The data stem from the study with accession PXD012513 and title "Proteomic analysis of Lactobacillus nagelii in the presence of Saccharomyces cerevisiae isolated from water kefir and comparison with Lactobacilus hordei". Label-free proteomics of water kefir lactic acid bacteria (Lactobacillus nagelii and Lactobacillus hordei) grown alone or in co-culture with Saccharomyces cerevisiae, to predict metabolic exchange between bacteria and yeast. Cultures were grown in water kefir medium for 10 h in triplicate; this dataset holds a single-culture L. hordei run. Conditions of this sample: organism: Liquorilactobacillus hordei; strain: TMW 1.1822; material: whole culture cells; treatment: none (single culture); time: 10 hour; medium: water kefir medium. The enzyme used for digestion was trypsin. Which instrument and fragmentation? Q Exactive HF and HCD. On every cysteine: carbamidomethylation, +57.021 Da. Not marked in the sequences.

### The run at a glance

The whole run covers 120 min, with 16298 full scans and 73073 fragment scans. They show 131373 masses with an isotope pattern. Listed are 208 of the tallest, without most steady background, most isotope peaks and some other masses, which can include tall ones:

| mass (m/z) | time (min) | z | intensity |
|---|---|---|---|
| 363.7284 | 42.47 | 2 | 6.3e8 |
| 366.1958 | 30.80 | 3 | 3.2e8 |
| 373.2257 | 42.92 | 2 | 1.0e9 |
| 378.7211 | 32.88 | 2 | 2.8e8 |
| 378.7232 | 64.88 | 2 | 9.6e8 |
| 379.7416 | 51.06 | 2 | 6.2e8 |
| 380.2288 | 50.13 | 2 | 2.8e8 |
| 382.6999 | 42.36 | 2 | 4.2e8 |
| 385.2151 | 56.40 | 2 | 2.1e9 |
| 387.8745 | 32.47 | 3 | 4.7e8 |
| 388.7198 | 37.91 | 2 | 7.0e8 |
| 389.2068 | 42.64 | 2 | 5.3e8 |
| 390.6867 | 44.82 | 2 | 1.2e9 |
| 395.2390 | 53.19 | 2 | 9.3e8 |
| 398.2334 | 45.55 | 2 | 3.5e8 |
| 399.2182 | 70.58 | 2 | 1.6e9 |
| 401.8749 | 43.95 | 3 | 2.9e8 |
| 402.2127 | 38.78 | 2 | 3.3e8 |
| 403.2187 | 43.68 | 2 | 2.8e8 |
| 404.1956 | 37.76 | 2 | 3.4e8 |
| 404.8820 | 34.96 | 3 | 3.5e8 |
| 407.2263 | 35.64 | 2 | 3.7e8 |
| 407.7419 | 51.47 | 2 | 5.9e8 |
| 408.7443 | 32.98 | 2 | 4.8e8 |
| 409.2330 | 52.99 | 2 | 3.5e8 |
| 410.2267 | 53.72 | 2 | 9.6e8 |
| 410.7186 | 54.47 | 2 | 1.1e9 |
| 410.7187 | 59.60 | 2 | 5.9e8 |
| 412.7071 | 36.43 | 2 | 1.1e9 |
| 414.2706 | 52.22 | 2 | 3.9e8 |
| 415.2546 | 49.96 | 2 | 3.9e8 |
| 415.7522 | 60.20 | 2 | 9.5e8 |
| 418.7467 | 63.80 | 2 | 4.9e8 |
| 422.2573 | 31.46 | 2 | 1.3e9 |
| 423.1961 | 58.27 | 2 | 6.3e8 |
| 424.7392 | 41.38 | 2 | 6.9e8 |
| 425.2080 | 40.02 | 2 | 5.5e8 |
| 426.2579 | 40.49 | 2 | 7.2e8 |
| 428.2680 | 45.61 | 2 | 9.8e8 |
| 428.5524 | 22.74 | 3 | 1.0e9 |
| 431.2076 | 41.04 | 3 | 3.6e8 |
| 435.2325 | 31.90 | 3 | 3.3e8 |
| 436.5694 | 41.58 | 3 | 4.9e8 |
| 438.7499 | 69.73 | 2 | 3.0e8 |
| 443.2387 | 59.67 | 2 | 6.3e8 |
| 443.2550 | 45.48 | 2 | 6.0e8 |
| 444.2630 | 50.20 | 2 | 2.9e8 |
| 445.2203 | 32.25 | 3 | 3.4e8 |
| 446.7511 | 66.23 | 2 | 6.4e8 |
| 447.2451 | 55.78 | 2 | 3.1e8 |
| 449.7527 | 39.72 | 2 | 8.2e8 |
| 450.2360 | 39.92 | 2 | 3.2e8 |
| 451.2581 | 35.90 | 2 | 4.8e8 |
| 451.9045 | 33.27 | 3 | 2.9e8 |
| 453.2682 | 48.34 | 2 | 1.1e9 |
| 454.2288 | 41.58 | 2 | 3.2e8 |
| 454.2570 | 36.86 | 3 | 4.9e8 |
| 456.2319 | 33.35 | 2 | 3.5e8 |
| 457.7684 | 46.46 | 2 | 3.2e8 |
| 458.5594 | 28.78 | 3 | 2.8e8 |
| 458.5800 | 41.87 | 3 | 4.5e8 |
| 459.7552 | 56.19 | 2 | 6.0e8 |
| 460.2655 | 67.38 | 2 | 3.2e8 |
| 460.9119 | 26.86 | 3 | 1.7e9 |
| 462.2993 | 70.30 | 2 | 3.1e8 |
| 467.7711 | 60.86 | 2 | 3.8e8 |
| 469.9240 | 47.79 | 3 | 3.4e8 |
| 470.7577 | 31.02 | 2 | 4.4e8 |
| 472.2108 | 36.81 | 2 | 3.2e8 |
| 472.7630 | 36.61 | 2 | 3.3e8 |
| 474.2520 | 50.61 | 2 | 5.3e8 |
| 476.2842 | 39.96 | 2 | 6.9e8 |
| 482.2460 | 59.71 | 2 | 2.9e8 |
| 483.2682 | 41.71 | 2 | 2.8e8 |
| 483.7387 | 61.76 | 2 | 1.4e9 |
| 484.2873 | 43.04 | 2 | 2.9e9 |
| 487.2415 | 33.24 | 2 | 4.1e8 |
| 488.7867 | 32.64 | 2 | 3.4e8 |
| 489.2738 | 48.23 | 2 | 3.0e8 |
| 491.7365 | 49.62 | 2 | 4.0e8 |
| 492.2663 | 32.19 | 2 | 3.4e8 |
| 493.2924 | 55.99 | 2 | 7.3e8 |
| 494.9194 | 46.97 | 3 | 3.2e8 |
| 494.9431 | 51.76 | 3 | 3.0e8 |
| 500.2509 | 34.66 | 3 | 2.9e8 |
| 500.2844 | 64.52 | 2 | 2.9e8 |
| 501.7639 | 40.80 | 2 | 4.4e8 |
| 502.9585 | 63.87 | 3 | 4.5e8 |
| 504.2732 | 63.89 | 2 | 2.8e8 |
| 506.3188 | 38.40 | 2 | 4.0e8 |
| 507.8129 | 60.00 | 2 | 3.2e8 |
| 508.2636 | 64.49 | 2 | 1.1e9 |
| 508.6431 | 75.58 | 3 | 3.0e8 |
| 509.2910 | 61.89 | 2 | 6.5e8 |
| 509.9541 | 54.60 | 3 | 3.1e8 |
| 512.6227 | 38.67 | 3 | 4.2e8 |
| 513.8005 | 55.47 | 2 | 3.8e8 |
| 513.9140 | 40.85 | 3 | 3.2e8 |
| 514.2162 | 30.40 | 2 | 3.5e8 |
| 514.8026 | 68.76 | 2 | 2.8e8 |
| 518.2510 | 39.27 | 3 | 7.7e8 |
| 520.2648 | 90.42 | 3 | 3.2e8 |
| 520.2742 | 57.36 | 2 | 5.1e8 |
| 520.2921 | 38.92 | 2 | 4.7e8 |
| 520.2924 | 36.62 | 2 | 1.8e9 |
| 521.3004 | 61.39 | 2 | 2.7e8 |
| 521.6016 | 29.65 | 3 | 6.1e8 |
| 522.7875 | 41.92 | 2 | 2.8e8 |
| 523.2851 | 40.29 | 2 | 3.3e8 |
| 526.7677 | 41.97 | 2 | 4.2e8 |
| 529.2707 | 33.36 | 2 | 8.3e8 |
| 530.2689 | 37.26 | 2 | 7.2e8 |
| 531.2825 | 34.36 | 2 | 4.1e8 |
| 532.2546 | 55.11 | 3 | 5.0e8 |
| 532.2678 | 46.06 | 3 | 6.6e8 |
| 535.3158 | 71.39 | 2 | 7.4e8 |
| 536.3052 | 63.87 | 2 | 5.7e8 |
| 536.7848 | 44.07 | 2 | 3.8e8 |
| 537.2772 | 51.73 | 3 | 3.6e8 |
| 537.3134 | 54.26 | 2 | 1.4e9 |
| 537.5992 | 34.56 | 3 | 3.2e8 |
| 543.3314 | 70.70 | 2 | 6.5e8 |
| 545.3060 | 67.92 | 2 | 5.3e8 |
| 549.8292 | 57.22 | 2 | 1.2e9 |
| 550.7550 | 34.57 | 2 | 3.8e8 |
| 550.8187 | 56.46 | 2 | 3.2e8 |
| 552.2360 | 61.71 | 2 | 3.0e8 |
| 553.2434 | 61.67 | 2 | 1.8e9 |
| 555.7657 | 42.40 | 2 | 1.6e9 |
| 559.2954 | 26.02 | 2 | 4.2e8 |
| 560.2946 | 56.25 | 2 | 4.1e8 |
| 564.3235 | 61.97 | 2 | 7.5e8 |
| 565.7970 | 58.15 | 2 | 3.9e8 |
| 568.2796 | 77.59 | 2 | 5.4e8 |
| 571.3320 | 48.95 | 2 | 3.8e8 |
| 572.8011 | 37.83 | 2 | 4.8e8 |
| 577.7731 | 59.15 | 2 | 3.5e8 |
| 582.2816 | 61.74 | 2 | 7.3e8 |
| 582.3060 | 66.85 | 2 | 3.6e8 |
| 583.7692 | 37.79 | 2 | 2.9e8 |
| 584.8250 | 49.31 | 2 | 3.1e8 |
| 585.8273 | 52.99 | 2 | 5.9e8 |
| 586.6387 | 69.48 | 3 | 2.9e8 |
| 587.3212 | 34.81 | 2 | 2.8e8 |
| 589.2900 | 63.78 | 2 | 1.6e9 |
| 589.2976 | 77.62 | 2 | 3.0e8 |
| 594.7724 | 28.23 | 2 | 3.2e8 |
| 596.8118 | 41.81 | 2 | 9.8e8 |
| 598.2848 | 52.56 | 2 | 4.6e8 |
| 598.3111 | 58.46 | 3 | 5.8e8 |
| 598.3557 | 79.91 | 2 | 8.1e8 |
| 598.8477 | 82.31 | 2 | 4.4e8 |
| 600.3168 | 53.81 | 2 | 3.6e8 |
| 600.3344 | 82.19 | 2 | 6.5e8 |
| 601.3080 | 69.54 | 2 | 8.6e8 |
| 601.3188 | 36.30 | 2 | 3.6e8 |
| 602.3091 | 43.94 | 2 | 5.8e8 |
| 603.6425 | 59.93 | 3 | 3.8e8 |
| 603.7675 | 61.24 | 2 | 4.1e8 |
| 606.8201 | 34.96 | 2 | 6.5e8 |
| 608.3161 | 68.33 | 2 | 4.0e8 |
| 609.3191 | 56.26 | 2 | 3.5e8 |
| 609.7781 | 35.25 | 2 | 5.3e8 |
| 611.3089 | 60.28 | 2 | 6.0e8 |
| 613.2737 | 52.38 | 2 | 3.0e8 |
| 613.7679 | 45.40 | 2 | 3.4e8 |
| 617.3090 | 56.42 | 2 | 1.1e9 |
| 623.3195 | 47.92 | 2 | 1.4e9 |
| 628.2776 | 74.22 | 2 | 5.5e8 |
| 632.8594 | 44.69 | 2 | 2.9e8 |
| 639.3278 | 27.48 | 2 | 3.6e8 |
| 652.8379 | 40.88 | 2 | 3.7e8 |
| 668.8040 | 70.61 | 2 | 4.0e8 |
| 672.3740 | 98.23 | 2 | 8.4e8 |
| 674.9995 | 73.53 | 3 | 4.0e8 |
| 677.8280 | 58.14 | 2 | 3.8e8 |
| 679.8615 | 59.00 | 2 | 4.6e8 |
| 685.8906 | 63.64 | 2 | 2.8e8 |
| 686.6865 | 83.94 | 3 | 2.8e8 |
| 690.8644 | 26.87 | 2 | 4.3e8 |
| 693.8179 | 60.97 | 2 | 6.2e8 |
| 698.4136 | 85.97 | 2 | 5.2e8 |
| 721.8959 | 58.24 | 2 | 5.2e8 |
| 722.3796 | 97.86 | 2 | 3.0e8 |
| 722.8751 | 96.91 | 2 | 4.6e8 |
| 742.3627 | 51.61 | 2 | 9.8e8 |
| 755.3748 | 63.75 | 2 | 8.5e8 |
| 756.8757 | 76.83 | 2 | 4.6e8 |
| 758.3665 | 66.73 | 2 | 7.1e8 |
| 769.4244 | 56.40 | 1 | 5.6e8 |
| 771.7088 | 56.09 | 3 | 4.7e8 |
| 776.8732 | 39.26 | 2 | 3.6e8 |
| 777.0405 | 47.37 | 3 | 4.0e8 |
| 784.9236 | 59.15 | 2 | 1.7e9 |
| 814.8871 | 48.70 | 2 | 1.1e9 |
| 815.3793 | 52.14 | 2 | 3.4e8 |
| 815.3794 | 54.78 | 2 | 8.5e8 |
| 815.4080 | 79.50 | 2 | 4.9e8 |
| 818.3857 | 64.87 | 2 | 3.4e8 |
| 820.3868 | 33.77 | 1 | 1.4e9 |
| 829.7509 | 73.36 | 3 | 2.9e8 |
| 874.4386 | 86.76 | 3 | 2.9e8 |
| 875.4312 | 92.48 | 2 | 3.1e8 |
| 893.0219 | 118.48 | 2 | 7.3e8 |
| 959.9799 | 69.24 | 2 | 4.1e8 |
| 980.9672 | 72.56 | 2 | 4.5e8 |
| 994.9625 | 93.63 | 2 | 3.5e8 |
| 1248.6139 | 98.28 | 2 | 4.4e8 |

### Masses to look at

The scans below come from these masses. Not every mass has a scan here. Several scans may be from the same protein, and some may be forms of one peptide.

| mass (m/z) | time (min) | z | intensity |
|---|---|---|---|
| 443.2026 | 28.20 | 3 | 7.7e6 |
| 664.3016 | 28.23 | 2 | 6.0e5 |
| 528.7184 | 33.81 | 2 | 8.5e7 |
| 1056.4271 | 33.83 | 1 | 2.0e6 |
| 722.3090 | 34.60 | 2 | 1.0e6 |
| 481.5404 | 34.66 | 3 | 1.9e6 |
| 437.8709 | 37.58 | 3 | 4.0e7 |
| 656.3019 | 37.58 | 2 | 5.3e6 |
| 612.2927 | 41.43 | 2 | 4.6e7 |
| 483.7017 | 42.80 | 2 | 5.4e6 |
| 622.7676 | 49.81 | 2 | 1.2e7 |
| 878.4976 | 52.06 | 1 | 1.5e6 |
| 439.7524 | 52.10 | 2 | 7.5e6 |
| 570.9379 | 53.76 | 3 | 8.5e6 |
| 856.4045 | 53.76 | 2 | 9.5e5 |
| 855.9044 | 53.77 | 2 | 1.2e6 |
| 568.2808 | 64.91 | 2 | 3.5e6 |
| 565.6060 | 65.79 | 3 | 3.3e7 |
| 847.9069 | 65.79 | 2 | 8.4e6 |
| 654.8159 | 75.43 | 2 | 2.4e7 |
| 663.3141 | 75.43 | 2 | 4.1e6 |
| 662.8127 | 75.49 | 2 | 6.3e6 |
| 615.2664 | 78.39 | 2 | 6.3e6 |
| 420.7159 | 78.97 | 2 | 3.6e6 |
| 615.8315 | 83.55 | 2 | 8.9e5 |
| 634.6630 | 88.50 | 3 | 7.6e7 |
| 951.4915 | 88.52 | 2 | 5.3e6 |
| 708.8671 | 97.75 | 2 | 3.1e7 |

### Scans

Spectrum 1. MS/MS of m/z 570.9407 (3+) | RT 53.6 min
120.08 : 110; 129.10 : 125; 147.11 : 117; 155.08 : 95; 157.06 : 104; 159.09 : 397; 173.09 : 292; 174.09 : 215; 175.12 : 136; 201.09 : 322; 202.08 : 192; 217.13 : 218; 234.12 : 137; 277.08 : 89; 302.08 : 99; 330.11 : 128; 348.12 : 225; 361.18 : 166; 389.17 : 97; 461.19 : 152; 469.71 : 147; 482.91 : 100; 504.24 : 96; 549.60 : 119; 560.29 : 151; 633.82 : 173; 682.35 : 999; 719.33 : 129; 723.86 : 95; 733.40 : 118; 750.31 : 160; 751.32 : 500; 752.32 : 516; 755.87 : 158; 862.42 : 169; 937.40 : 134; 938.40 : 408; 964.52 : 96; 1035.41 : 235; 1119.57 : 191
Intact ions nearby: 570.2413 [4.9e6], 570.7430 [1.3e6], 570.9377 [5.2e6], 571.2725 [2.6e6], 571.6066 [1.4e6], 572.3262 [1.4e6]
Top hit: AEM(ox)PFGSIEATREEK
Estimated probability: 99%
From: Nitroreductase (BSQ49_00535, A0A3Q8CAT6, Liquorilactobacillus hordei)
Peak assignments:
- y1, 147.11
- y6, 733.40
- y7, 862.42
- y10, 1119.57
- y10²⁺, 560.29
- y11²⁺, 633.82
- y12²⁺, 682.35
- y13²⁺, 755.87
- y13³⁺, 504.24
- b2, 201.09
- b3, 348.12
- y1-H2O, 129.10
- y13-CH4SO²⁺, 723.86
- b3-H2O, 330.11
- a2, 173.09
- p-CH4SO³⁺, 549.60
- F immonium, 120.08

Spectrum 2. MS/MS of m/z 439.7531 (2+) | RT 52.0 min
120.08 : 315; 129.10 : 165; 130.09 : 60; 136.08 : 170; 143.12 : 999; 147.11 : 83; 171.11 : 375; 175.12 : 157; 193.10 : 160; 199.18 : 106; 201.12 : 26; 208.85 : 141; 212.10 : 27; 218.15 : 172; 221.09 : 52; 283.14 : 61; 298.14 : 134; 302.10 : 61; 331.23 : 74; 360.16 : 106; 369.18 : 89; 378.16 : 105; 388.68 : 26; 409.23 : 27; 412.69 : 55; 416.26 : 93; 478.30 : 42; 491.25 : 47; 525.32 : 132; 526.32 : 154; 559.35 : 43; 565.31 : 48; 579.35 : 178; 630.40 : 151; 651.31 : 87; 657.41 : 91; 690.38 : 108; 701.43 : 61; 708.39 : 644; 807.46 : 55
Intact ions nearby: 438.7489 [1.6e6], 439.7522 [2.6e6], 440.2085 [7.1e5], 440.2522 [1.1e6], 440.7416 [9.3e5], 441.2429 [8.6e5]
Top hit: AVETFIAK
Estimated probability: 99%
From: Ribonuclease 3 (rnc, A0A3S6QUX9, Liquorilactobacillus hordei)
Peak assignments:
- y1, 147.11
- y2, 218.15
- y3, 331.23
- y4, 478.30
- y5, 579.35
- y6, 708.39
- y7, 807.46
- b2, 171.11
- y1-H2O, 129.10
- y1-NH3, 130.09
- y2-NH3, 201.12
- y6-H2O, 690.38
- a2, 143.12
- int ETF-H2O, 360.16
- int ETF, 378.16
- int ETFI, 491.25
- F immonium, 120.08

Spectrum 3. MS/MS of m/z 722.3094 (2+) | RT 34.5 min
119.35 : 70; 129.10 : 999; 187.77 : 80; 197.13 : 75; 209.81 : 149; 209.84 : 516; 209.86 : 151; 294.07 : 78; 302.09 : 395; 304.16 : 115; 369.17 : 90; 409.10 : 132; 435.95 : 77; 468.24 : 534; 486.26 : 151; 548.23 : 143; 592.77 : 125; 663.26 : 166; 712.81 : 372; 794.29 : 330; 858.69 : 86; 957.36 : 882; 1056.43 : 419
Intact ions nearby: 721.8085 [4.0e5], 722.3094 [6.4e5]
Top hit: EEKVYMDDEER with an M+1 precursor
Estimated probability: 99%
From: Nitroreductase (BSQ49_00535, A0A3Q8CAT6, Liquorilactobacillus hordei)
Peak assignments:
- y2, 304.16
- y4, 548.23
- y5, 663.26
- y6, 794.29
- y7, 957.36
- y8, 1056.43
- y9²⁺, 592.77
- b4, 486.26
- b3-H2O, 369.17
- b4-H2O, 468.24
- p-H2O²⁺, 712.81

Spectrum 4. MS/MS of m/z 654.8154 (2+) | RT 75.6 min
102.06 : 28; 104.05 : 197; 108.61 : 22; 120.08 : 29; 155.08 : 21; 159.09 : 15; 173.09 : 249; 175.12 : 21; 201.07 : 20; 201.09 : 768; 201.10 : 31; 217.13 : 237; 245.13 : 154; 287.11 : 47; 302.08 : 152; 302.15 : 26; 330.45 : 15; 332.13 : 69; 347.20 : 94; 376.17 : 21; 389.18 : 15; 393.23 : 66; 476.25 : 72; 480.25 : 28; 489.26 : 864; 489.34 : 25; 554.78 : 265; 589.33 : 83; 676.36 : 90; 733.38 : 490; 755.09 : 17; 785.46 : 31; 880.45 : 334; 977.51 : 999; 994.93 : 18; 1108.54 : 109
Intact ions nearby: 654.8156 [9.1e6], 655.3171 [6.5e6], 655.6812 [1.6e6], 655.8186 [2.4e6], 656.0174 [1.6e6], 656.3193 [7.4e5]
Top hit: AEMPFGSIEATR
Estimated probability: 99%
From: Nitroreductase (BSQ49_00535, A0A3Q8CAT6, Liquorilactobacillus hordei)
Peak assignments:
- y1, 175.12
- y3, 347.20
- y4, 476.25
- y5, 589.33
- y6, 676.36
- y7, 733.38
- y8, 880.45
- y9, 977.51
- y9²⁺, 489.26
- y10, 1108.54
- y10²⁺, 554.78
- b2, 201.09
- b3, 332.13
- y9-H2O²⁺, 480.25
- a2, 173.09
- int PF-CO, 217.13
- int PF, 245.13
- int PFG, 302.15
- int MPF, 376.17
- int PFGS, 389.18
- E immonium, 102.06
- M immonium, 104.05
- F immonium, 120.08

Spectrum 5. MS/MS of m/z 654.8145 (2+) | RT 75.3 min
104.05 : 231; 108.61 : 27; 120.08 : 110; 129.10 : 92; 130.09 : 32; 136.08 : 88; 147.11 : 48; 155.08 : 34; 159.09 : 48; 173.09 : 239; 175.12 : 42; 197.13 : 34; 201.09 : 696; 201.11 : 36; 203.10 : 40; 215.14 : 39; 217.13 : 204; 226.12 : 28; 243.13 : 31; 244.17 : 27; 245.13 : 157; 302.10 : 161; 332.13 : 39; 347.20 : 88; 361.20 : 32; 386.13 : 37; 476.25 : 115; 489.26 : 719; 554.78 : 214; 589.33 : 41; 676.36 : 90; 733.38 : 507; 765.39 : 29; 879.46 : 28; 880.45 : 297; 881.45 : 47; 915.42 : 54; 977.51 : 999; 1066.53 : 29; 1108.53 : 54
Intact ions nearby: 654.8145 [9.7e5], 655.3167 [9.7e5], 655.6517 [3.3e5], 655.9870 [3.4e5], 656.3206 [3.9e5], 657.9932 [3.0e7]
Same precursor as scan 4 and at about the same time. Shared peaks include that scan's y5, y6, y7, y8, y9, y9²⁺, y10 and y10²⁺.
Top hit: AEMPFGSIEATR
Estimated probability: 99%
From: Nitroreductase (BSQ49_00535, A0A3Q8CAT6, Liquorilactobacillus hordei)
Peak assignments:
- y1, 175.12
- y3, 347.20
- y4, 476.25
- y5, 589.33
- y6, 676.36
- y7, 733.38
- y8, 880.45
- y9, 977.51
- y9²⁺, 489.26
- y10, 1108.53
- y10²⁺, 554.78
- b2, 201.09
- b3, 332.13
- a2, 173.09
- int IE-CO, 215.14
- int PF-CO, 217.13
- int IE, 243.13
- int PF, 245.13
- M immonium, 104.05
- F immonium, 120.08

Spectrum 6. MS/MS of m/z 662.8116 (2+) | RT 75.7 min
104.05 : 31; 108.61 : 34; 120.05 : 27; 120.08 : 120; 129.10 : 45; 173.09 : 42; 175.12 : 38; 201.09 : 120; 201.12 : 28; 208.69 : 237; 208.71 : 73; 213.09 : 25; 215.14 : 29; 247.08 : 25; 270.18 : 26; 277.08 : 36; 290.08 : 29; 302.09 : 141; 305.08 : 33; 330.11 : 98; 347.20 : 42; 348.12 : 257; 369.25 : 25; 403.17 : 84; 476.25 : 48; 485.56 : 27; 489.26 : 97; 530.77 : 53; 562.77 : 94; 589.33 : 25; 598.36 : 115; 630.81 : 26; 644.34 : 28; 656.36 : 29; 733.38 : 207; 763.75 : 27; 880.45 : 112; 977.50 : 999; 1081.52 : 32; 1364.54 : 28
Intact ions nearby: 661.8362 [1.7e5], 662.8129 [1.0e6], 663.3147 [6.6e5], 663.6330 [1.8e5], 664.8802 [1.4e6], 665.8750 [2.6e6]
Compared with scan 4, the neutral mass is about 15.99 Da heavier. Recurring here: scan 4's y1, y3, y4, y5, y7, y8, y9 and y9²⁺. Shifted by that mass, divided by the ion's charge: that scan's b3 to 348.12, y10²⁺ to 562.77.
Top hit: AEM(ox)PFGSIEATR
Estimated probability: 99%
From: Nitroreductase (BSQ49_00535, A0A3Q8CAT6, Liquorilactobacillus hordei)
Peak assignments:
- y1, 175.12
- y3, 347.20
- y4, 476.25
- y5, 589.33
- y7, 733.38
- y8, 880.45
- y9, 977.50
- y9²⁺, 489.26
- y10²⁺, 562.77
- b2, 201.09
- b3, 348.12
- y10-CH4SO²⁺, 530.77
- b3-H2O, 330.11
- a2, 173.09
- p-CH4SO²⁺, 630.81
- int SI, 201.12
- int EM(ox), 277.08
- M immonium, 104.05
- F immonium, 120.08

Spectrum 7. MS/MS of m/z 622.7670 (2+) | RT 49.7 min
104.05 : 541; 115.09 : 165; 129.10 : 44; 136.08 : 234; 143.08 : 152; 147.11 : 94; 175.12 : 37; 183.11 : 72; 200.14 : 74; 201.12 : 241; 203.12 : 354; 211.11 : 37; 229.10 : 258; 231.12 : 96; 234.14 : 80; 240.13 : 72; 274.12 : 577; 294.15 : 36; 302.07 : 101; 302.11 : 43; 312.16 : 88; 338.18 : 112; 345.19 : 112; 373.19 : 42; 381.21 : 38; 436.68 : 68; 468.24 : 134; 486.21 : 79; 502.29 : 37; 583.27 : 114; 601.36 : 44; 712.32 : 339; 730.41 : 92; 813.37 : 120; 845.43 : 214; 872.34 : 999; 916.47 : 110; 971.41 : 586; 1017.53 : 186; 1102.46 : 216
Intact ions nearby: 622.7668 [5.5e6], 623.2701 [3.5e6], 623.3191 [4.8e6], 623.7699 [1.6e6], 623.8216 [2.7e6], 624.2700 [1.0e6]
Top hit: AAMVCEDSFSK
Estimated probability: 99%
From: Ribonuclease 3 (rnc, A0A3S6QUX9, Liquorilactobacillus hordei)
Peak assignments:
- y1, 147.11
- y2, 234.14
- y3, 381.21
- y4, 468.24
- y5, 583.27
- y6, 712.32
- y7, 872.34
- y7²⁺, 436.68
- y8, 971.41
- y8²⁺, 486.21
- y9, 1102.46
- b2, 143.08
- b3, 274.12
- b4, 373.19
- y1-H2O, 129.10
- a2, 115.09
- a4, 345.19
- int MV-CO, 203.12
- int MV, 231.12
- M immonium, 104.05
Further peaks fit a co-eluting peptide: EVTADEVNAAVK, 2+, precursor 623.32. Ions: y5 502.29, y6 601.36, y7 730.41, y9 916.47, y10 1017.53

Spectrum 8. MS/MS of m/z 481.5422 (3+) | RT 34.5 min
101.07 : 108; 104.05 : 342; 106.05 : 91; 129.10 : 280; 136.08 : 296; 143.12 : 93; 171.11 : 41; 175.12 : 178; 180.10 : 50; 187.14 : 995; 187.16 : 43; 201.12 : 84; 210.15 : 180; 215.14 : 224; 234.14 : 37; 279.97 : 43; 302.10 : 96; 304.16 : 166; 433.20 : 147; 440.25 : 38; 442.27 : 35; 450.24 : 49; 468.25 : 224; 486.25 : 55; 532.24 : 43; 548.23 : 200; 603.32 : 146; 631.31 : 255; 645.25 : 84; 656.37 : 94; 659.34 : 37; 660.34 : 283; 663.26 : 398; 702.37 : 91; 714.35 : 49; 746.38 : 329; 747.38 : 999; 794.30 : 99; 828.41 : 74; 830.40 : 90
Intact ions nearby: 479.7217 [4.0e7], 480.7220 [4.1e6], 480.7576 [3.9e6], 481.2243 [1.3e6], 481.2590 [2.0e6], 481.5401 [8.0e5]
Top hit: EEKVYMDDEER
Estimated probability: 99%
From: Nitroreductase (BSQ49_00535, A0A3Q8CAT6, Liquorilactobacillus hordei)
Peak assignments:
- y1, 175.12
- y2, 304.16
- y3, 433.20
- y4, 548.23
- y5, 663.26
- y6, 794.30
- y5-H2O, 645.25
- b4-H2O, 468.25
- b5-H2O, 631.31
- M immonium, 104.05
- Y immonium, 136.08

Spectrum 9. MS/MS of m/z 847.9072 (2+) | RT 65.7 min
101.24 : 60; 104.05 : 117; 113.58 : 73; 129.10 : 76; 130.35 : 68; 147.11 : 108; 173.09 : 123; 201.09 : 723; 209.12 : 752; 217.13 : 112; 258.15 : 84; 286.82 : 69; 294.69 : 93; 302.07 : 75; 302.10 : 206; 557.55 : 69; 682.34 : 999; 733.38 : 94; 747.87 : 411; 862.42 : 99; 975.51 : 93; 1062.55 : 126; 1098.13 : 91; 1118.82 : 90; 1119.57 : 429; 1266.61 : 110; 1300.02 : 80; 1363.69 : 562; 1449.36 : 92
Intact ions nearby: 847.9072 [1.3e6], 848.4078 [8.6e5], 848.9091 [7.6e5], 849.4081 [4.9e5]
Relative to scan 1, this peptide measures about 16.00 Da lighter. Shared peaks include scan 1's b2, y1, y6, y7, y10 and y12²⁺. Moved by the same mass, divided by the ion's charge: scan 1's y13²⁺ to 747.87.
Top hit: AEMPFGSIEATREEK
Estimated probability: 99%
From: Nitroreductase (BSQ49_00535, A0A3Q8CAT6, Liquorilactobacillus hordei)
Peak assignments:
- y1, 147.11
- y6, 733.38
- y7, 862.42
- y8, 975.51
- y9, 1062.55
- y10, 1119.57
- y11, 1266.61
- y12, 1363.69
- y12²⁺, 682.34
- y13²⁺, 747.87
- b2, 201.09
- y1-H2O, 129.10
- y2-H2O, 258.15
- a2, 173.09
- M immonium, 104.05

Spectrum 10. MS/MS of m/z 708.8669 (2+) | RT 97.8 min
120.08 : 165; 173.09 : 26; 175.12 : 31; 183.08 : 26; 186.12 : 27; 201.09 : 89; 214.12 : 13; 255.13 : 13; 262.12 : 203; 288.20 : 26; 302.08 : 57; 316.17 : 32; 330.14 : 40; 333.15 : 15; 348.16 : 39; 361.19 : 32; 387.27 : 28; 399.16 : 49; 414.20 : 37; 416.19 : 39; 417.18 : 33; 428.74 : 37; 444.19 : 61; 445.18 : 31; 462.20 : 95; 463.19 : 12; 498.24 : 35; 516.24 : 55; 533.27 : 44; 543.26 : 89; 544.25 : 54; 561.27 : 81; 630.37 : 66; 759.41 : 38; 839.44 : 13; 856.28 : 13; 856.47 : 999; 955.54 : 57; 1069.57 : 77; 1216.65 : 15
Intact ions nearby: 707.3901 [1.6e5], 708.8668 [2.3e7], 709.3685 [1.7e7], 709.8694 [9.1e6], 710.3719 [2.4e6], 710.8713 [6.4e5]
Top hit: EAFNVPEGWVLR
Estimated probability: 99%
From: Nitroreductase (BSQ49_00535, A0A3Q8CAT6, Liquorilactobacillus hordei)
Peak assignments:
- y1, 175.12
- y2, 288.20
- y3, 387.27
- y5, 630.37
- y6, 759.41
- y7, 856.47
- y7²⁺, 428.74
- y8, 955.54
- y9, 1069.57
- y10, 1216.65
- b2, 201.09
- b3, 348.16
- b4, 462.20
- b5, 561.27
- y7-NH3, 839.44
- b2-H2O, 183.08
- b3-H2O, 330.14
- b4-H2O, 444.19
- b5-H2O, 543.26
- b5-NH3, 544.25
- a2, 173.09
- a5, 533.27
- int NV-CO, 186.12
- int NV, 214.12
- int FN, 262.12
- int AFN, 333.15
- int FNV, 361.19
- F immonium, 120.08

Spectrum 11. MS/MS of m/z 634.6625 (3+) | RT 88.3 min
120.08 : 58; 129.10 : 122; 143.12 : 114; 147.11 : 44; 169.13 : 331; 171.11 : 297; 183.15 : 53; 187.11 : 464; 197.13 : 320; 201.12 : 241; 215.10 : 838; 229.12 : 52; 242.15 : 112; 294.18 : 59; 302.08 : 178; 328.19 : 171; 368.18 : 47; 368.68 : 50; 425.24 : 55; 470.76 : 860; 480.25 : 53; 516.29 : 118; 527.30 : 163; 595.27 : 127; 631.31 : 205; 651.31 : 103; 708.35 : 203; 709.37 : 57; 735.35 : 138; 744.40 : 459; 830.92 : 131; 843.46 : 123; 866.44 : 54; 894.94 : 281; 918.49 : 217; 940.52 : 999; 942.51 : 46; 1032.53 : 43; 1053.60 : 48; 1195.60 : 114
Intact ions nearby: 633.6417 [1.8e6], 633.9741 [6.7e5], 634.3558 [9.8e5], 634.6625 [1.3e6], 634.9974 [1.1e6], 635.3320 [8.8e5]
Top hit: LGASLQHYNPLIDDAFK
Estimated probability: 99%
From: Nitroreductase (BSQ49_00535, A0A3Q8CAT6, Liquorilactobacillus hordei)
Peak assignments:
- y1, 147.11
- y2, 294.18
- y4, 480.25
- y5, 595.27
- y6, 708.35
- y8, 918.49
- y9, 1032.53
- y10, 1195.60
- y14²⁺, 830.92
- y15²⁺, 866.44
- y16²⁺, 894.94
- b2, 171.11
- b3, 242.15
- y1-H2O, 129.10
- a2, 143.12
- F immonium, 120.08

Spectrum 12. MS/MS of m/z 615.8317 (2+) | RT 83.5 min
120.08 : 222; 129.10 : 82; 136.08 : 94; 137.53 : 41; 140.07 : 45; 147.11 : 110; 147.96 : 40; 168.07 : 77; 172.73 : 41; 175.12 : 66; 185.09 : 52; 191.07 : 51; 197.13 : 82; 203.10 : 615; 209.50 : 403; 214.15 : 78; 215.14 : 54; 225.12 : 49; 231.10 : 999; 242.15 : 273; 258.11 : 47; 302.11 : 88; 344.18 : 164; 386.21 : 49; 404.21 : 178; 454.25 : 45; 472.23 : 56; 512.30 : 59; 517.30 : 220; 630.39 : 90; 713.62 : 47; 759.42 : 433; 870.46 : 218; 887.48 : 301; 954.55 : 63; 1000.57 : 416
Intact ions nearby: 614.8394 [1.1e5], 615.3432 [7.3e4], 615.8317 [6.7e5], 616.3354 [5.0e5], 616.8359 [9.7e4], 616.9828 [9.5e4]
Top hit: TELQELLQEK
Estimated probability: 99%
From: Ribonuclease 3 (rnc, A0A3S6QUX9, Liquorilactobacillus hordei)
Peak assignments:
- y1, 147.11
- y3, 404.21
- y4, 517.30
- y5, 630.39
- y6, 759.42
- y7, 887.48
- y8, 1000.57
- b2, 231.10
- b3, 344.18
- y1-H2O, 129.10
- y3-H2O, 386.21
- y7-NH3, 870.46
- a2, 203.10
- int LQ-CO, 214.15
- int LQ, 242.15
- int QE, 258.11

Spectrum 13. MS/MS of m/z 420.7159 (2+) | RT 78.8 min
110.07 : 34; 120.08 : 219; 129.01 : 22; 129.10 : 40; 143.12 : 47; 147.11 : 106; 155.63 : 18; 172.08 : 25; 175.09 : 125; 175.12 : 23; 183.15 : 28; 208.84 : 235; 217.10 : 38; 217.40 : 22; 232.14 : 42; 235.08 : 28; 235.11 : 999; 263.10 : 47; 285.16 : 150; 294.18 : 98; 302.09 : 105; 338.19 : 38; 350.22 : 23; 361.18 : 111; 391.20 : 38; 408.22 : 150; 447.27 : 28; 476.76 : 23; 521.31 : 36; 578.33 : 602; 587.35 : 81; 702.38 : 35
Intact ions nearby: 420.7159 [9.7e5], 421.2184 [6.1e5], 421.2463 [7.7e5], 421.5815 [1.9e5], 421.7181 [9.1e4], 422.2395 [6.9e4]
Top hit: DFGINFK
Estimated probability: 99%
From: Ribonuclease 3 (rnc, A0A3S6QUX9, Liquorilactobacillus hordei)
Peak assignments:
- y1, 147.11
- y2, 294.18
- y3, 408.22
- y4, 521.31
- y5, 578.33
- b2, 263.10
- y1-H2O, 129.10
- y3-NH3, 391.20
- a2, 235.11
- int GIN, 285.16
- F immonium, 120.08
Further peaks fit a co-eluting peptide: PIVHIDLIEGR, 3+, precursor 421.25. Ions: y1 175.12, y2 232.14, y3 361.18, b4 447.27, y5 587.35, y6 702.38

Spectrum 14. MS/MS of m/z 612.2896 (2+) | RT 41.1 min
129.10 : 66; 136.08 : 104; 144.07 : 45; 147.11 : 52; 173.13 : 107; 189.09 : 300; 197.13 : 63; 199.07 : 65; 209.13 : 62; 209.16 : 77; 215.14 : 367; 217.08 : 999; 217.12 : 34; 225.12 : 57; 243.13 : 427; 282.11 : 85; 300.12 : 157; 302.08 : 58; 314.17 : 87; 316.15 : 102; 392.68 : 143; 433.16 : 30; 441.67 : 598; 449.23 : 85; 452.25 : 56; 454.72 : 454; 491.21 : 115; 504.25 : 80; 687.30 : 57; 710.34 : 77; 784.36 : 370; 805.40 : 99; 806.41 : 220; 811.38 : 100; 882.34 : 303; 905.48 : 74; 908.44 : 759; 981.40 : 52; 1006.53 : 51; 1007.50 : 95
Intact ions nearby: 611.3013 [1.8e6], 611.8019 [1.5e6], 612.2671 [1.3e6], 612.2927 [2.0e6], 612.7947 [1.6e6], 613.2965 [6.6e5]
Top hit: SEVPTEEAYAK
Estimated probability: 90%
From: Nitroreductase (BSQ49_00535, A0A3Q8CAT6, Liquorilactobacillus hordei)
Peak assignments:
- y1, 147.11
- y4, 452.25
- y6, 710.34
- y7, 811.38
- y8, 908.44
- y8²⁺, 454.72
- y9, 1007.50
- y9²⁺, 504.25
- b2, 217.08
- b3, 316.15
- y1-H2O, 129.10
- b2-H2O, 199.07
- a2, 189.09
- int VP, 197.13
- Y immonium, 136.08

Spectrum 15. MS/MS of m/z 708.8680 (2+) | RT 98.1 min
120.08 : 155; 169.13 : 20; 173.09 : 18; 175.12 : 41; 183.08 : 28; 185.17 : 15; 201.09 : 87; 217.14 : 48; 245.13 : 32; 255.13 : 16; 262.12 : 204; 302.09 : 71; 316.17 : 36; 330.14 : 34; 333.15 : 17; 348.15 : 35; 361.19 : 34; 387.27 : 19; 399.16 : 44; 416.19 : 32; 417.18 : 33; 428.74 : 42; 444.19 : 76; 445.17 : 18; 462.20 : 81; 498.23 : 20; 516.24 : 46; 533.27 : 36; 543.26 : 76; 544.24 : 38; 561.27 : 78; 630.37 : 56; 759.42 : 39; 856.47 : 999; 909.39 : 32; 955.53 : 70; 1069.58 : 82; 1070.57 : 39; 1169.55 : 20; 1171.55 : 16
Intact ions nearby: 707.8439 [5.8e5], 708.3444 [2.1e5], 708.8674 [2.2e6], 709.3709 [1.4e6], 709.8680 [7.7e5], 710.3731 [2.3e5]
The same precursor as scan 10 and at about the same time. Shared peaks include scan 10's y1, y3, y5, y6, y7, y7²⁺, y8 and y9.
Top hit: EAFNVPEGWVLR
Estimated probability: 99%
From: Nitroreductase (BSQ49_00535, A0A3Q8CAT6, Liquorilactobacillus hordei)
Peak assignments:
- y1, 175.12
- y3, 387.27
- y5, 630.37
- y6, 759.42
- y7, 856.47
- y7²⁺, 428.74
- y8, 955.53
- y9, 1069.58
- b2, 201.09
- b3, 348.15
- b4, 462.20
- b5, 561.27
- b2-H2O, 183.08
- b3-H2O, 330.14
- b4-H2O, 444.19
- b4-NH3, 445.17
- b5-H2O, 543.26
- b5-NH3, 544.24
- a2, 173.09
- a5, 533.27
- int FN, 262.12
- int AFN, 333.15
- int FNV, 361.19
- F immonium, 120.08

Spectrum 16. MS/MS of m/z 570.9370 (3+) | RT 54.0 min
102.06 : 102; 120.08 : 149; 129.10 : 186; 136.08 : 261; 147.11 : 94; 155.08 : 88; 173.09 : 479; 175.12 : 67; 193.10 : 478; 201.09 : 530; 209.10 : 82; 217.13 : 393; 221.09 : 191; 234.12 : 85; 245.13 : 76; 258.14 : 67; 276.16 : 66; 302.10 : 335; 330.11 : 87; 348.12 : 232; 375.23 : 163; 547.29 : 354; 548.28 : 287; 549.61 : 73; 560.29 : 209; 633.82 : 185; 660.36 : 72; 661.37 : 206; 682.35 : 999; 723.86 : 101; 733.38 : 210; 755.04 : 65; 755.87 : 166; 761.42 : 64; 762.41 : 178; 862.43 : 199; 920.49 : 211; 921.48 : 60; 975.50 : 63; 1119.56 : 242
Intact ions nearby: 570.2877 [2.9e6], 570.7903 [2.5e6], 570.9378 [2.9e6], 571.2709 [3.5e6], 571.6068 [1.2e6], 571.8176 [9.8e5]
Same precursor as scan 1 and at about the same time. Shared peaks include that scan's y1, y6, y7, y10, y10²⁺, y11²⁺, y12²⁺ and y13²⁺.
Top hit: AEM(ox)PFGSIEATREEK
Estimated probability: 99%
From: Nitroreductase (BSQ49_00535, A0A3Q8CAT6, Liquorilactobacillus hordei)
Peak assignments:
- y1, 147.11
- y2, 276.16
- y6, 733.38
- y7, 862.43
- y8, 975.50
- y10, 1119.56
- y10²⁺, 560.29
- y11²⁺, 633.82
- y12²⁺, 682.35
- y13²⁺, 755.87
- b2, 201.09
- b3, 348.12
- y1-H2O, 129.10
- y2-H2O, 258.14
- y13-CH4SO²⁺, 723.86
- b3-H2O, 330.11
- a2, 173.09
- p-CH4SO³⁺, 549.61
- int PF-CO, 217.13
- int PF, 245.13
- E immonium, 102.06
- F immonium, 120.08

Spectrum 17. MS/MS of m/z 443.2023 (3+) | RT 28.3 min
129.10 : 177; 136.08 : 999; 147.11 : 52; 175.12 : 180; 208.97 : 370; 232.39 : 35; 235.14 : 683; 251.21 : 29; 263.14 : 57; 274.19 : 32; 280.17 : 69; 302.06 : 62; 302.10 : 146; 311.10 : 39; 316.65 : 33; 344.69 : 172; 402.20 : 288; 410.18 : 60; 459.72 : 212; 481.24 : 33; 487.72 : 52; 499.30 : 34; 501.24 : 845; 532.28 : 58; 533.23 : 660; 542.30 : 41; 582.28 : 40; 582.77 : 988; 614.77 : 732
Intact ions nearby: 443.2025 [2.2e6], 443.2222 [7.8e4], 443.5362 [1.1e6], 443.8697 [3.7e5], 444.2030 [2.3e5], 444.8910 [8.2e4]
Top hit: VYM(ox)DDEERVR
Estimated probability: 99%
From: Nitroreductase (BSQ49_00535, A0A3Q8CAT6, Liquorilactobacillus hordei)
Peak assignments:
- y1, 175.12
- y2, 274.19
- y4²⁺, 280.17
- y5²⁺, 344.69
- y6²⁺, 402.20
- y7²⁺, 459.72
- y8²⁺, 533.23
- y9²⁺, 614.77
- b2, 263.14
- b3, 410.18
- y4-NH3, 542.30
- y8-CH4SO²⁺, 501.24
- y9-CH4SO²⁺, 582.77
- a2, 235.14
- int YM(ox), 311.10
- Y immonium, 136.08

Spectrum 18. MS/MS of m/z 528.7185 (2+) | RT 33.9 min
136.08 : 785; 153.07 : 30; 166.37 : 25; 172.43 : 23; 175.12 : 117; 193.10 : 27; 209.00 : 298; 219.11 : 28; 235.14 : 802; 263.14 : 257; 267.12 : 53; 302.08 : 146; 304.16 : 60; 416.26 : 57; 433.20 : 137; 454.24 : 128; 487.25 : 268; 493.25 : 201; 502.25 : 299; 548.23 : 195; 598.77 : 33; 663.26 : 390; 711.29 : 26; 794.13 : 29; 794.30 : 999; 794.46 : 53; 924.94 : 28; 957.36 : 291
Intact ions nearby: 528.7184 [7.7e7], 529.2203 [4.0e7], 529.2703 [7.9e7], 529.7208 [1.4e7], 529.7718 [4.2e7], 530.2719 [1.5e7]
Relative to scan 8, this peptide measures about 386.18 Da lighter. Recurring here: scan 8's y1, y2, y3, y4, y5 and y6.
Top hit: VYMDDEER
Estimated probability: 99%
From: Nitroreductase (BSQ49_00535, A0A3Q8CAT6, Liquorilactobacillus hordei)
Peak assignments:
- y1, 175.12
- y2, 304.16
- y3, 433.20
- y4, 548.23
- y5, 663.26
- y6, 794.30
- y7, 957.36
- b2, 263.14
- a2, 235.14
- Y immonium, 136.08

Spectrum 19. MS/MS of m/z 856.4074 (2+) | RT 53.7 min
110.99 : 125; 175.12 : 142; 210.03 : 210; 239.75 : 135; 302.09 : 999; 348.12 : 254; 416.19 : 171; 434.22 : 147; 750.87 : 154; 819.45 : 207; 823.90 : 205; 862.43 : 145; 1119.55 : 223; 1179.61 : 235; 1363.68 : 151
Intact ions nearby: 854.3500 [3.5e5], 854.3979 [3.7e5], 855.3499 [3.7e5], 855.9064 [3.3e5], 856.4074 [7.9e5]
Top hit: AEM(ox)PFGSIEATREEK with an M+1 precursor
Estimated probability: 60%
From: Nitroreductase (BSQ49_00535, A0A3Q8CAT6, Liquorilactobacillus hordei), if the peptide is right
Peak assignments:
- y7, 862.43
- y10, 1119.55
- y12, 1363.68
- b3, 348.12
- p-CH4SO²⁺, 823.90

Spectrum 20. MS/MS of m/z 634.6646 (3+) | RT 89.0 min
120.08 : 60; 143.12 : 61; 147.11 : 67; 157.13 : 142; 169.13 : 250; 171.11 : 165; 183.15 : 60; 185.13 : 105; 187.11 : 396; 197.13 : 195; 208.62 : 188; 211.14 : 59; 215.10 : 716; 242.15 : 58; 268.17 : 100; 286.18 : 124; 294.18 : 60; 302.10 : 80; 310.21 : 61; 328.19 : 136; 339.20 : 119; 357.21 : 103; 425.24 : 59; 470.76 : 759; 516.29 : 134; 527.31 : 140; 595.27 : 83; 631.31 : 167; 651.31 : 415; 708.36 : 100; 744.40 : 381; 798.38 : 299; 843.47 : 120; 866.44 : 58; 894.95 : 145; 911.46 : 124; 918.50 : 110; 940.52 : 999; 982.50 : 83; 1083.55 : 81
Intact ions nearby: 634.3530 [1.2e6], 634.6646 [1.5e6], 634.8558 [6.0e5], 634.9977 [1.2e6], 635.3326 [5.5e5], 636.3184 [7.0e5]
The same precursor as scan 11. Shared peaks include scan 11's b3, y1, y2, y5, y6, y8, y15²⁺ and y16²⁺.
Top hit: LGASLQHYNPLIDDAFK
Estimated probability: 90%
From: Nitroreductase (BSQ49_00535, A0A3Q8CAT6, Liquorilactobacillus hordei)
Peak assignments:
- y1, 147.11
- y2, 294.18
- y5, 595.27
- y6, 708.36
- y8, 918.50
- y15²⁺, 866.44
- y16²⁺, 894.95
- b2, 171.11
- b3, 242.15
- a2, 143.12
- F immonium, 120.08

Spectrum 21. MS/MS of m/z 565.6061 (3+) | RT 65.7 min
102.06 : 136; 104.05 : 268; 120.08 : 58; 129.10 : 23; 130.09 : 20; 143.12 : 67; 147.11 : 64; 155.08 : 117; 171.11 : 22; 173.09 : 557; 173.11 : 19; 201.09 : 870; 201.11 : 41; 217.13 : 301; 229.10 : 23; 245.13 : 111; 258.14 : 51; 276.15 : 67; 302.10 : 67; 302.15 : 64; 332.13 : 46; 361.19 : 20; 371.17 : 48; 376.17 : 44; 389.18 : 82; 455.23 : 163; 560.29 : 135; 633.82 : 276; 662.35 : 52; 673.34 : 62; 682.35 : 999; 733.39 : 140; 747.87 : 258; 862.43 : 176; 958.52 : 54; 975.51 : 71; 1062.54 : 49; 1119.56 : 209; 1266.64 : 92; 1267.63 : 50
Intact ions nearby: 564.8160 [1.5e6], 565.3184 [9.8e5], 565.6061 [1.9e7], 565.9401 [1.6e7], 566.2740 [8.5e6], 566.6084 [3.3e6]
Same neutral mass as scan 9, at another charge and at about the same time. Shared peaks include that scan's y1, y6, y7, y8, y9, y10, y12²⁺ and y13²⁺.
Top hit: AEMPFGSIEATREEK
Estimated probability: 99%
From: Nitroreductase (BSQ49_00535, A0A3Q8CAT6, Liquorilactobacillus hordei)
Peak assignments:
- y1, 147.11
- y2, 276.15
- y5, 662.35
- y6, 733.39
- y7, 862.43
- y8, 975.51
- y9, 1062.54
- y10, 1119.56
- y10²⁺, 560.29
- y11, 1266.64
- y11²⁺, 633.82
- y12²⁺, 682.35
- y12³⁺, 455.23
- y13²⁺, 747.87
- b2, 201.09
- b3, 332.13
- y1-H2O, 129.10
- y1-NH3, 130.09
- y2-H2O, 258.14
- y12-H2O²⁺, 673.34
- a2, 173.09
- int MP-CO, 201.11
- int PF-CO, 217.13
- int MP, 229.10
- int PF, 245.13
- int PFG, 302.15
- int MPF, 376.17
- int PFGS, 389.18
- E immonium, 102.06
- M immonium, 104.05
- F immonium, 120.08

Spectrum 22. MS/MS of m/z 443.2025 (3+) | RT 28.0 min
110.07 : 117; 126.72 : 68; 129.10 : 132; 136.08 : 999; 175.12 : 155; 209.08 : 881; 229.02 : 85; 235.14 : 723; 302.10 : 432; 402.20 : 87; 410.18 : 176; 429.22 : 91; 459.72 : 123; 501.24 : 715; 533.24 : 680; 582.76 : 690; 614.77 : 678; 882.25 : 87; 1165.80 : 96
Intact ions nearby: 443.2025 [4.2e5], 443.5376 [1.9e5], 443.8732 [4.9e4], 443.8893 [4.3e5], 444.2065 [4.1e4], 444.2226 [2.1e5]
The same precursor as scan 17 and at about the same time. The peaks in common include that scan's b3, y1, y6²⁺, y7²⁺, y8²⁺ and y9²⁺.
Top hit: VYM(ox)DDEERVR
Estimated probability: 99%
From: Nitroreductase (BSQ49_00535, A0A3Q8CAT6, Liquorilactobacillus hordei)
Peak assignments:
- y1, 175.12
- y6²⁺, 402.20
- y7²⁺, 459.72
- y8²⁺, 533.24
- y9²⁺, 614.77
- b3, 410.18
- y8-CH4SO²⁺, 501.24
- a2, 235.14
- Y immonium, 136.08

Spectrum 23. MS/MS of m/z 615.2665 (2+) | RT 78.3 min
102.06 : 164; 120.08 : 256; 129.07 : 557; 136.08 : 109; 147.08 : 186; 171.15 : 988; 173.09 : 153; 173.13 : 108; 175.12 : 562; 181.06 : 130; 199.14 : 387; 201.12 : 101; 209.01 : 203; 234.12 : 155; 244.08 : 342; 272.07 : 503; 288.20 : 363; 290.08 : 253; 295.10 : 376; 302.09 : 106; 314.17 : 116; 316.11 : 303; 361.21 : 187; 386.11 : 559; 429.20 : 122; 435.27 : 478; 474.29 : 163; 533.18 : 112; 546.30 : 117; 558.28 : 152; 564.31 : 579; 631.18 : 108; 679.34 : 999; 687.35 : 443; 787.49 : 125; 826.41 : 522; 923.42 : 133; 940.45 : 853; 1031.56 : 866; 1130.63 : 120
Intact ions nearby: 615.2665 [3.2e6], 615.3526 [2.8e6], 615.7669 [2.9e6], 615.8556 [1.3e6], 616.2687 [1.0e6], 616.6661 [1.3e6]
Top hit: ECNFDEFIR
Estimated probability: 99%
From: Ribonuclease 3 (rnc, A0A3S6QUX9, Liquorilactobacillus hordei)
Peak assignments:
- y1, 175.12
- y2, 288.20
- y3, 435.27
- y4, 564.31
- y5, 679.34
- y6, 826.41
- y7, 940.45
- b2, 290.08
- y4-H2O, 546.30
- y7-NH3, 923.42
- b2-H2O, 272.07
- b3-H2O, 386.11
- b4-H2O, 533.18
- a1, 102.06
- F immonium, 120.08
Further peaks fit a co-eluting peptide: VVDESLLIVDK, 2+, precursor 615.35. Ions: b2 199.14, b3 314.17, y3 361.21, y4 474.29, y7 787.49, y9 1031.56, y10 1130.63

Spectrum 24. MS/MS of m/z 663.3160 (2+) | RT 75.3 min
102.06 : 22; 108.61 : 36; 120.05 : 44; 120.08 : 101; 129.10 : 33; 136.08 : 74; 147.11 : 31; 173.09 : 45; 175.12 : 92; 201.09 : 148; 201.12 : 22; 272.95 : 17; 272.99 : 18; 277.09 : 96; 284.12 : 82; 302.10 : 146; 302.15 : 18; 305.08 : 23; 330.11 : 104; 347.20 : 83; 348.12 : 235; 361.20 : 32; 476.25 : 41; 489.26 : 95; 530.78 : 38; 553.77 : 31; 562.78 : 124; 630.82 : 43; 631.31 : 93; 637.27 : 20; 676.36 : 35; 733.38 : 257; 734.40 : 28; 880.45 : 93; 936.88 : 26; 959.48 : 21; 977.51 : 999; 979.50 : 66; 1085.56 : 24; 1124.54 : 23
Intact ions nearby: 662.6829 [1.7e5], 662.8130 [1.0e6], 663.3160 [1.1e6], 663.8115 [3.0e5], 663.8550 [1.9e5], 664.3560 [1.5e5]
Top hit: AEM(ox)PFGSIEATR with an M+1 precursor
Estimated probability: 99%
From: Nitroreductase (BSQ49_00535, A0A3Q8CAT6, Liquorilactobacillus hordei)
Peak assignments:
- y1, 175.12
- y3, 347.20
- y4, 476.25
- y6, 676.36
- y7, 733.38
- y8, 880.45
- y9, 977.51
- y9²⁺, 489.26
- y10, 1124.54
- y10²⁺, 562.78
- b2, 201.09
- b3, 348.12
- y10-CH4SO²⁺, 530.78
- y10-H2O²⁺, 553.77
- b3-CH4SO, 284.12
- b3-H2O, 330.11
- a2, 173.09
- p-CH4SO²⁺, 630.82
- int SI, 201.12
- int EM(ox), 277.09
- int PFG, 302.15
- E immonium, 102.06
- F immonium, 120.08
- p-CH4SO²⁺ M+1, 631.31

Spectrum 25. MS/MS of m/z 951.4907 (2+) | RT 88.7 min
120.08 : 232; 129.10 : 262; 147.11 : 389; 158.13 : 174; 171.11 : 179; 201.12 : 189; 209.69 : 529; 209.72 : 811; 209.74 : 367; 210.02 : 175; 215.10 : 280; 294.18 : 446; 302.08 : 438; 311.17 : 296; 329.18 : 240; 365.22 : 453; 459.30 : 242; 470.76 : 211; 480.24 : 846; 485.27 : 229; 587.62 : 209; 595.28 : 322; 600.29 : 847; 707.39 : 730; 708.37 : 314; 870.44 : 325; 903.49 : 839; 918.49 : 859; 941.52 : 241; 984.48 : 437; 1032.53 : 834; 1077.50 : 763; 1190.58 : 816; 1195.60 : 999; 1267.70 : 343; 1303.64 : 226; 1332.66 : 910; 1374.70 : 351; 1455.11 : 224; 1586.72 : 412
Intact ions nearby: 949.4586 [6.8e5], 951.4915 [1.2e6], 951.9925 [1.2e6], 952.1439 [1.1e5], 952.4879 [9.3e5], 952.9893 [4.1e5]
The same neutral mass as scan 11, at another charge and at about the same time. Recurring here: that scan's b2, y1, y2, y4, y5, y8, y9 and y10.
Top hit: LGASLQHYNPLIDDAFK
Estimated probability: 99%
From: Nitroreductase (BSQ49_00535, A0A3Q8CAT6, Liquorilactobacillus hordei)
Peak assignments:
- y1, 147.11
- y2, 294.18
- y3, 365.22
- y4, 480.24
- y5, 595.28
- y8, 918.49
- y9, 1032.53
- y10, 1195.60
- y11, 1332.66
- b2, 171.11
- b4, 329.18
- b7, 707.39
- b8, 870.44
- b9, 984.48
- y1-H2O, 129.10
- b4-H2O, 311.17
- int SL, 201.12
- F immonium, 120.08

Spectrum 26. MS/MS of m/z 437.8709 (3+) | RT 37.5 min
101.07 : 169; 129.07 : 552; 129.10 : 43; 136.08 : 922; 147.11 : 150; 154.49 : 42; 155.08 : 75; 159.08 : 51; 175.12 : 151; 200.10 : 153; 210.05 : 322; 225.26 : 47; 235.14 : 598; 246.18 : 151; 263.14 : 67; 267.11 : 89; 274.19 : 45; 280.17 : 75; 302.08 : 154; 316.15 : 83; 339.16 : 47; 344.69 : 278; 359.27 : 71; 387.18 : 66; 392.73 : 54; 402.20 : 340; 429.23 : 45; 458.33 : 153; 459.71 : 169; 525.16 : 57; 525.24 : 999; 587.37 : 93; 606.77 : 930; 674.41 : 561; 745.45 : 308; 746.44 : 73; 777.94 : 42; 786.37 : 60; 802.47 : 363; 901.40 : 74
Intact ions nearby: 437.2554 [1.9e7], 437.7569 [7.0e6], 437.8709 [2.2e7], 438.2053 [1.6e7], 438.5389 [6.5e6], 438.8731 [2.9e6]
Compared with scan 17, the neutral mass is about 15.99 Da lighter. The peaks in common include scan 17's b2, y1, y2, y4²⁺, y5²⁺, y6²⁺ and y7²⁺. Moved by the same mass, divided by the ion's charge: scan 17's y8²⁺ to 525.24, y9²⁺ to 606.77.
Top hit: VYMDDEERVR
Estimated probability: 99%
From: Nitroreductase (BSQ49_00535, A0A3Q8CAT6, Liquorilactobacillus hordei)
Peak assignments:
- y1, 175.12
- y2, 274.19
- y4²⁺, 280.17
- y5²⁺, 344.69
- y6²⁺, 402.20
- y7²⁺, 459.71
- y8²⁺, 525.24
- y9²⁺, 606.77
- b2, 263.14
- y6-NH3, 786.37
- y7-NH3, 901.40
- a2, 235.14
- Y immonium, 136.08
Further peaks fit a co-eluting peptide: AGASEVIVK, 2+, precursor 437.26. Ions: b2 129.07, y1 147.11, b3 200.10, y2 246.18, y3 359.27, y4 458.33, y5 587.37, y6 674.41, y8 802.47

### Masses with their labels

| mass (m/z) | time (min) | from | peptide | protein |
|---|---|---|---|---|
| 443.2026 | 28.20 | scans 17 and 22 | VYM(ox)DDEERVR | Nitroreductase (A0A3Q8CAT6) |
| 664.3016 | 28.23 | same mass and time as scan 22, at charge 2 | VYM(ox)DDEERVR | Nitroreductase (A0A3Q8CAT6) |
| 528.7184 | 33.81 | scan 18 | VYMDDEER | Nitroreductase (A0A3Q8CAT6) |
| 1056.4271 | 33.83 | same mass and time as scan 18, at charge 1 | VYMDDEER | Nitroreductase (A0A3Q8CAT6) |
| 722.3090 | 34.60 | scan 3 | EEKVYMDDEER with an M+1 precursor | Nitroreductase (A0A3Q8CAT6) |
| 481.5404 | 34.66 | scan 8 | EEKVYMDDEER | Nitroreductase (A0A3Q8CAT6) |
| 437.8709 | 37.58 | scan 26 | VYMDDEERVR | Nitroreductase (A0A3Q8CAT6) |
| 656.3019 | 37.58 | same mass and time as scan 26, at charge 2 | VYMDDEERVR | Nitroreductase (A0A3Q8CAT6) |
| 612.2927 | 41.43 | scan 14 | SEVPTEEAYAK | Nitroreductase (A0A3Q8CAT6) |
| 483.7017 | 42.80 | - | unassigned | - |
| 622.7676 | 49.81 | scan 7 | AAMVCEDSFSK | rnc |
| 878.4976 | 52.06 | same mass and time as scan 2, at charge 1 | AVETFIAK | rnc |
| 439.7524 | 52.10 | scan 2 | AVETFIAK | rnc |
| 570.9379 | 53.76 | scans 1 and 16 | AEM(ox)PFGSIEATREEK | Nitroreductase (A0A3Q8CAT6) |
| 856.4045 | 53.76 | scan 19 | AEM(ox)PFGSIEATREEK with an M+1 precursor (uncertain) | Nitroreductase (A0A3Q8CAT6), if the peptide is right |
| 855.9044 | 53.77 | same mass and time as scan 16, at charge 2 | AEM(ox)PFGSIEATREEK | Nitroreductase (A0A3Q8CAT6) |
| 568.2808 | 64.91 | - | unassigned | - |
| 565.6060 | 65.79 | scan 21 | AEMPFGSIEATREEK | Nitroreductase (A0A3Q8CAT6) |
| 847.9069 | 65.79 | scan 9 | AEMPFGSIEATREEK | Nitroreductase (A0A3Q8CAT6) |
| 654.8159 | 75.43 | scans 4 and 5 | AEMPFGSIEATR | Nitroreductase (A0A3Q8CAT6) |
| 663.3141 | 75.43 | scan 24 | AEM(ox)PFGSIEATR with an M+1 precursor | Nitroreductase (A0A3Q8CAT6) |
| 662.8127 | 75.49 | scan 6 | AEM(ox)PFGSIEATR | Nitroreductase (A0A3Q8CAT6) |
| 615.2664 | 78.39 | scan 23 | ECNFDEFIR | rnc |
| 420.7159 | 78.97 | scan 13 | DFGINFK | rnc |
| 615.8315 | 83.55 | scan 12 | TELQELLQEK | rnc |
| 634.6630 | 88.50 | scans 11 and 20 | LGASLQHYNPLIDDAFK | Nitroreductase (A0A3Q8CAT6) |
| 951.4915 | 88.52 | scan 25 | LGASLQHYNPLIDDAFK | Nitroreductase (A0A3Q8CAT6) |
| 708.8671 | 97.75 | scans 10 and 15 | EAFNVPEGWVLR | Nitroreductase (A0A3Q8CAT6) |

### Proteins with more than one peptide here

- Scans 1, 3, 4, 5, 6, 8, 9, 10, 11, 14, 15, 16, 17, 18, 20, 21, 22, 24, 25 and 26: 8 peptides of Nitroreductase (BSQ49_00535, A0A3Q8CAT6, Liquorilactobacillus hordei). These scans cover residues 72-82 and 144-197 of its 201 residues. Scan 19 may belong here too.
- Scans 2, 7, 12, 13 and 23: 5 peptides of Ribonuclease 3 (rnc, A0A3S6QUX9, Liquorilactobacillus hordei). These scans cover residues 12-18, 80-90, 94-102, 138-145 and 164-173 of its 229 residues.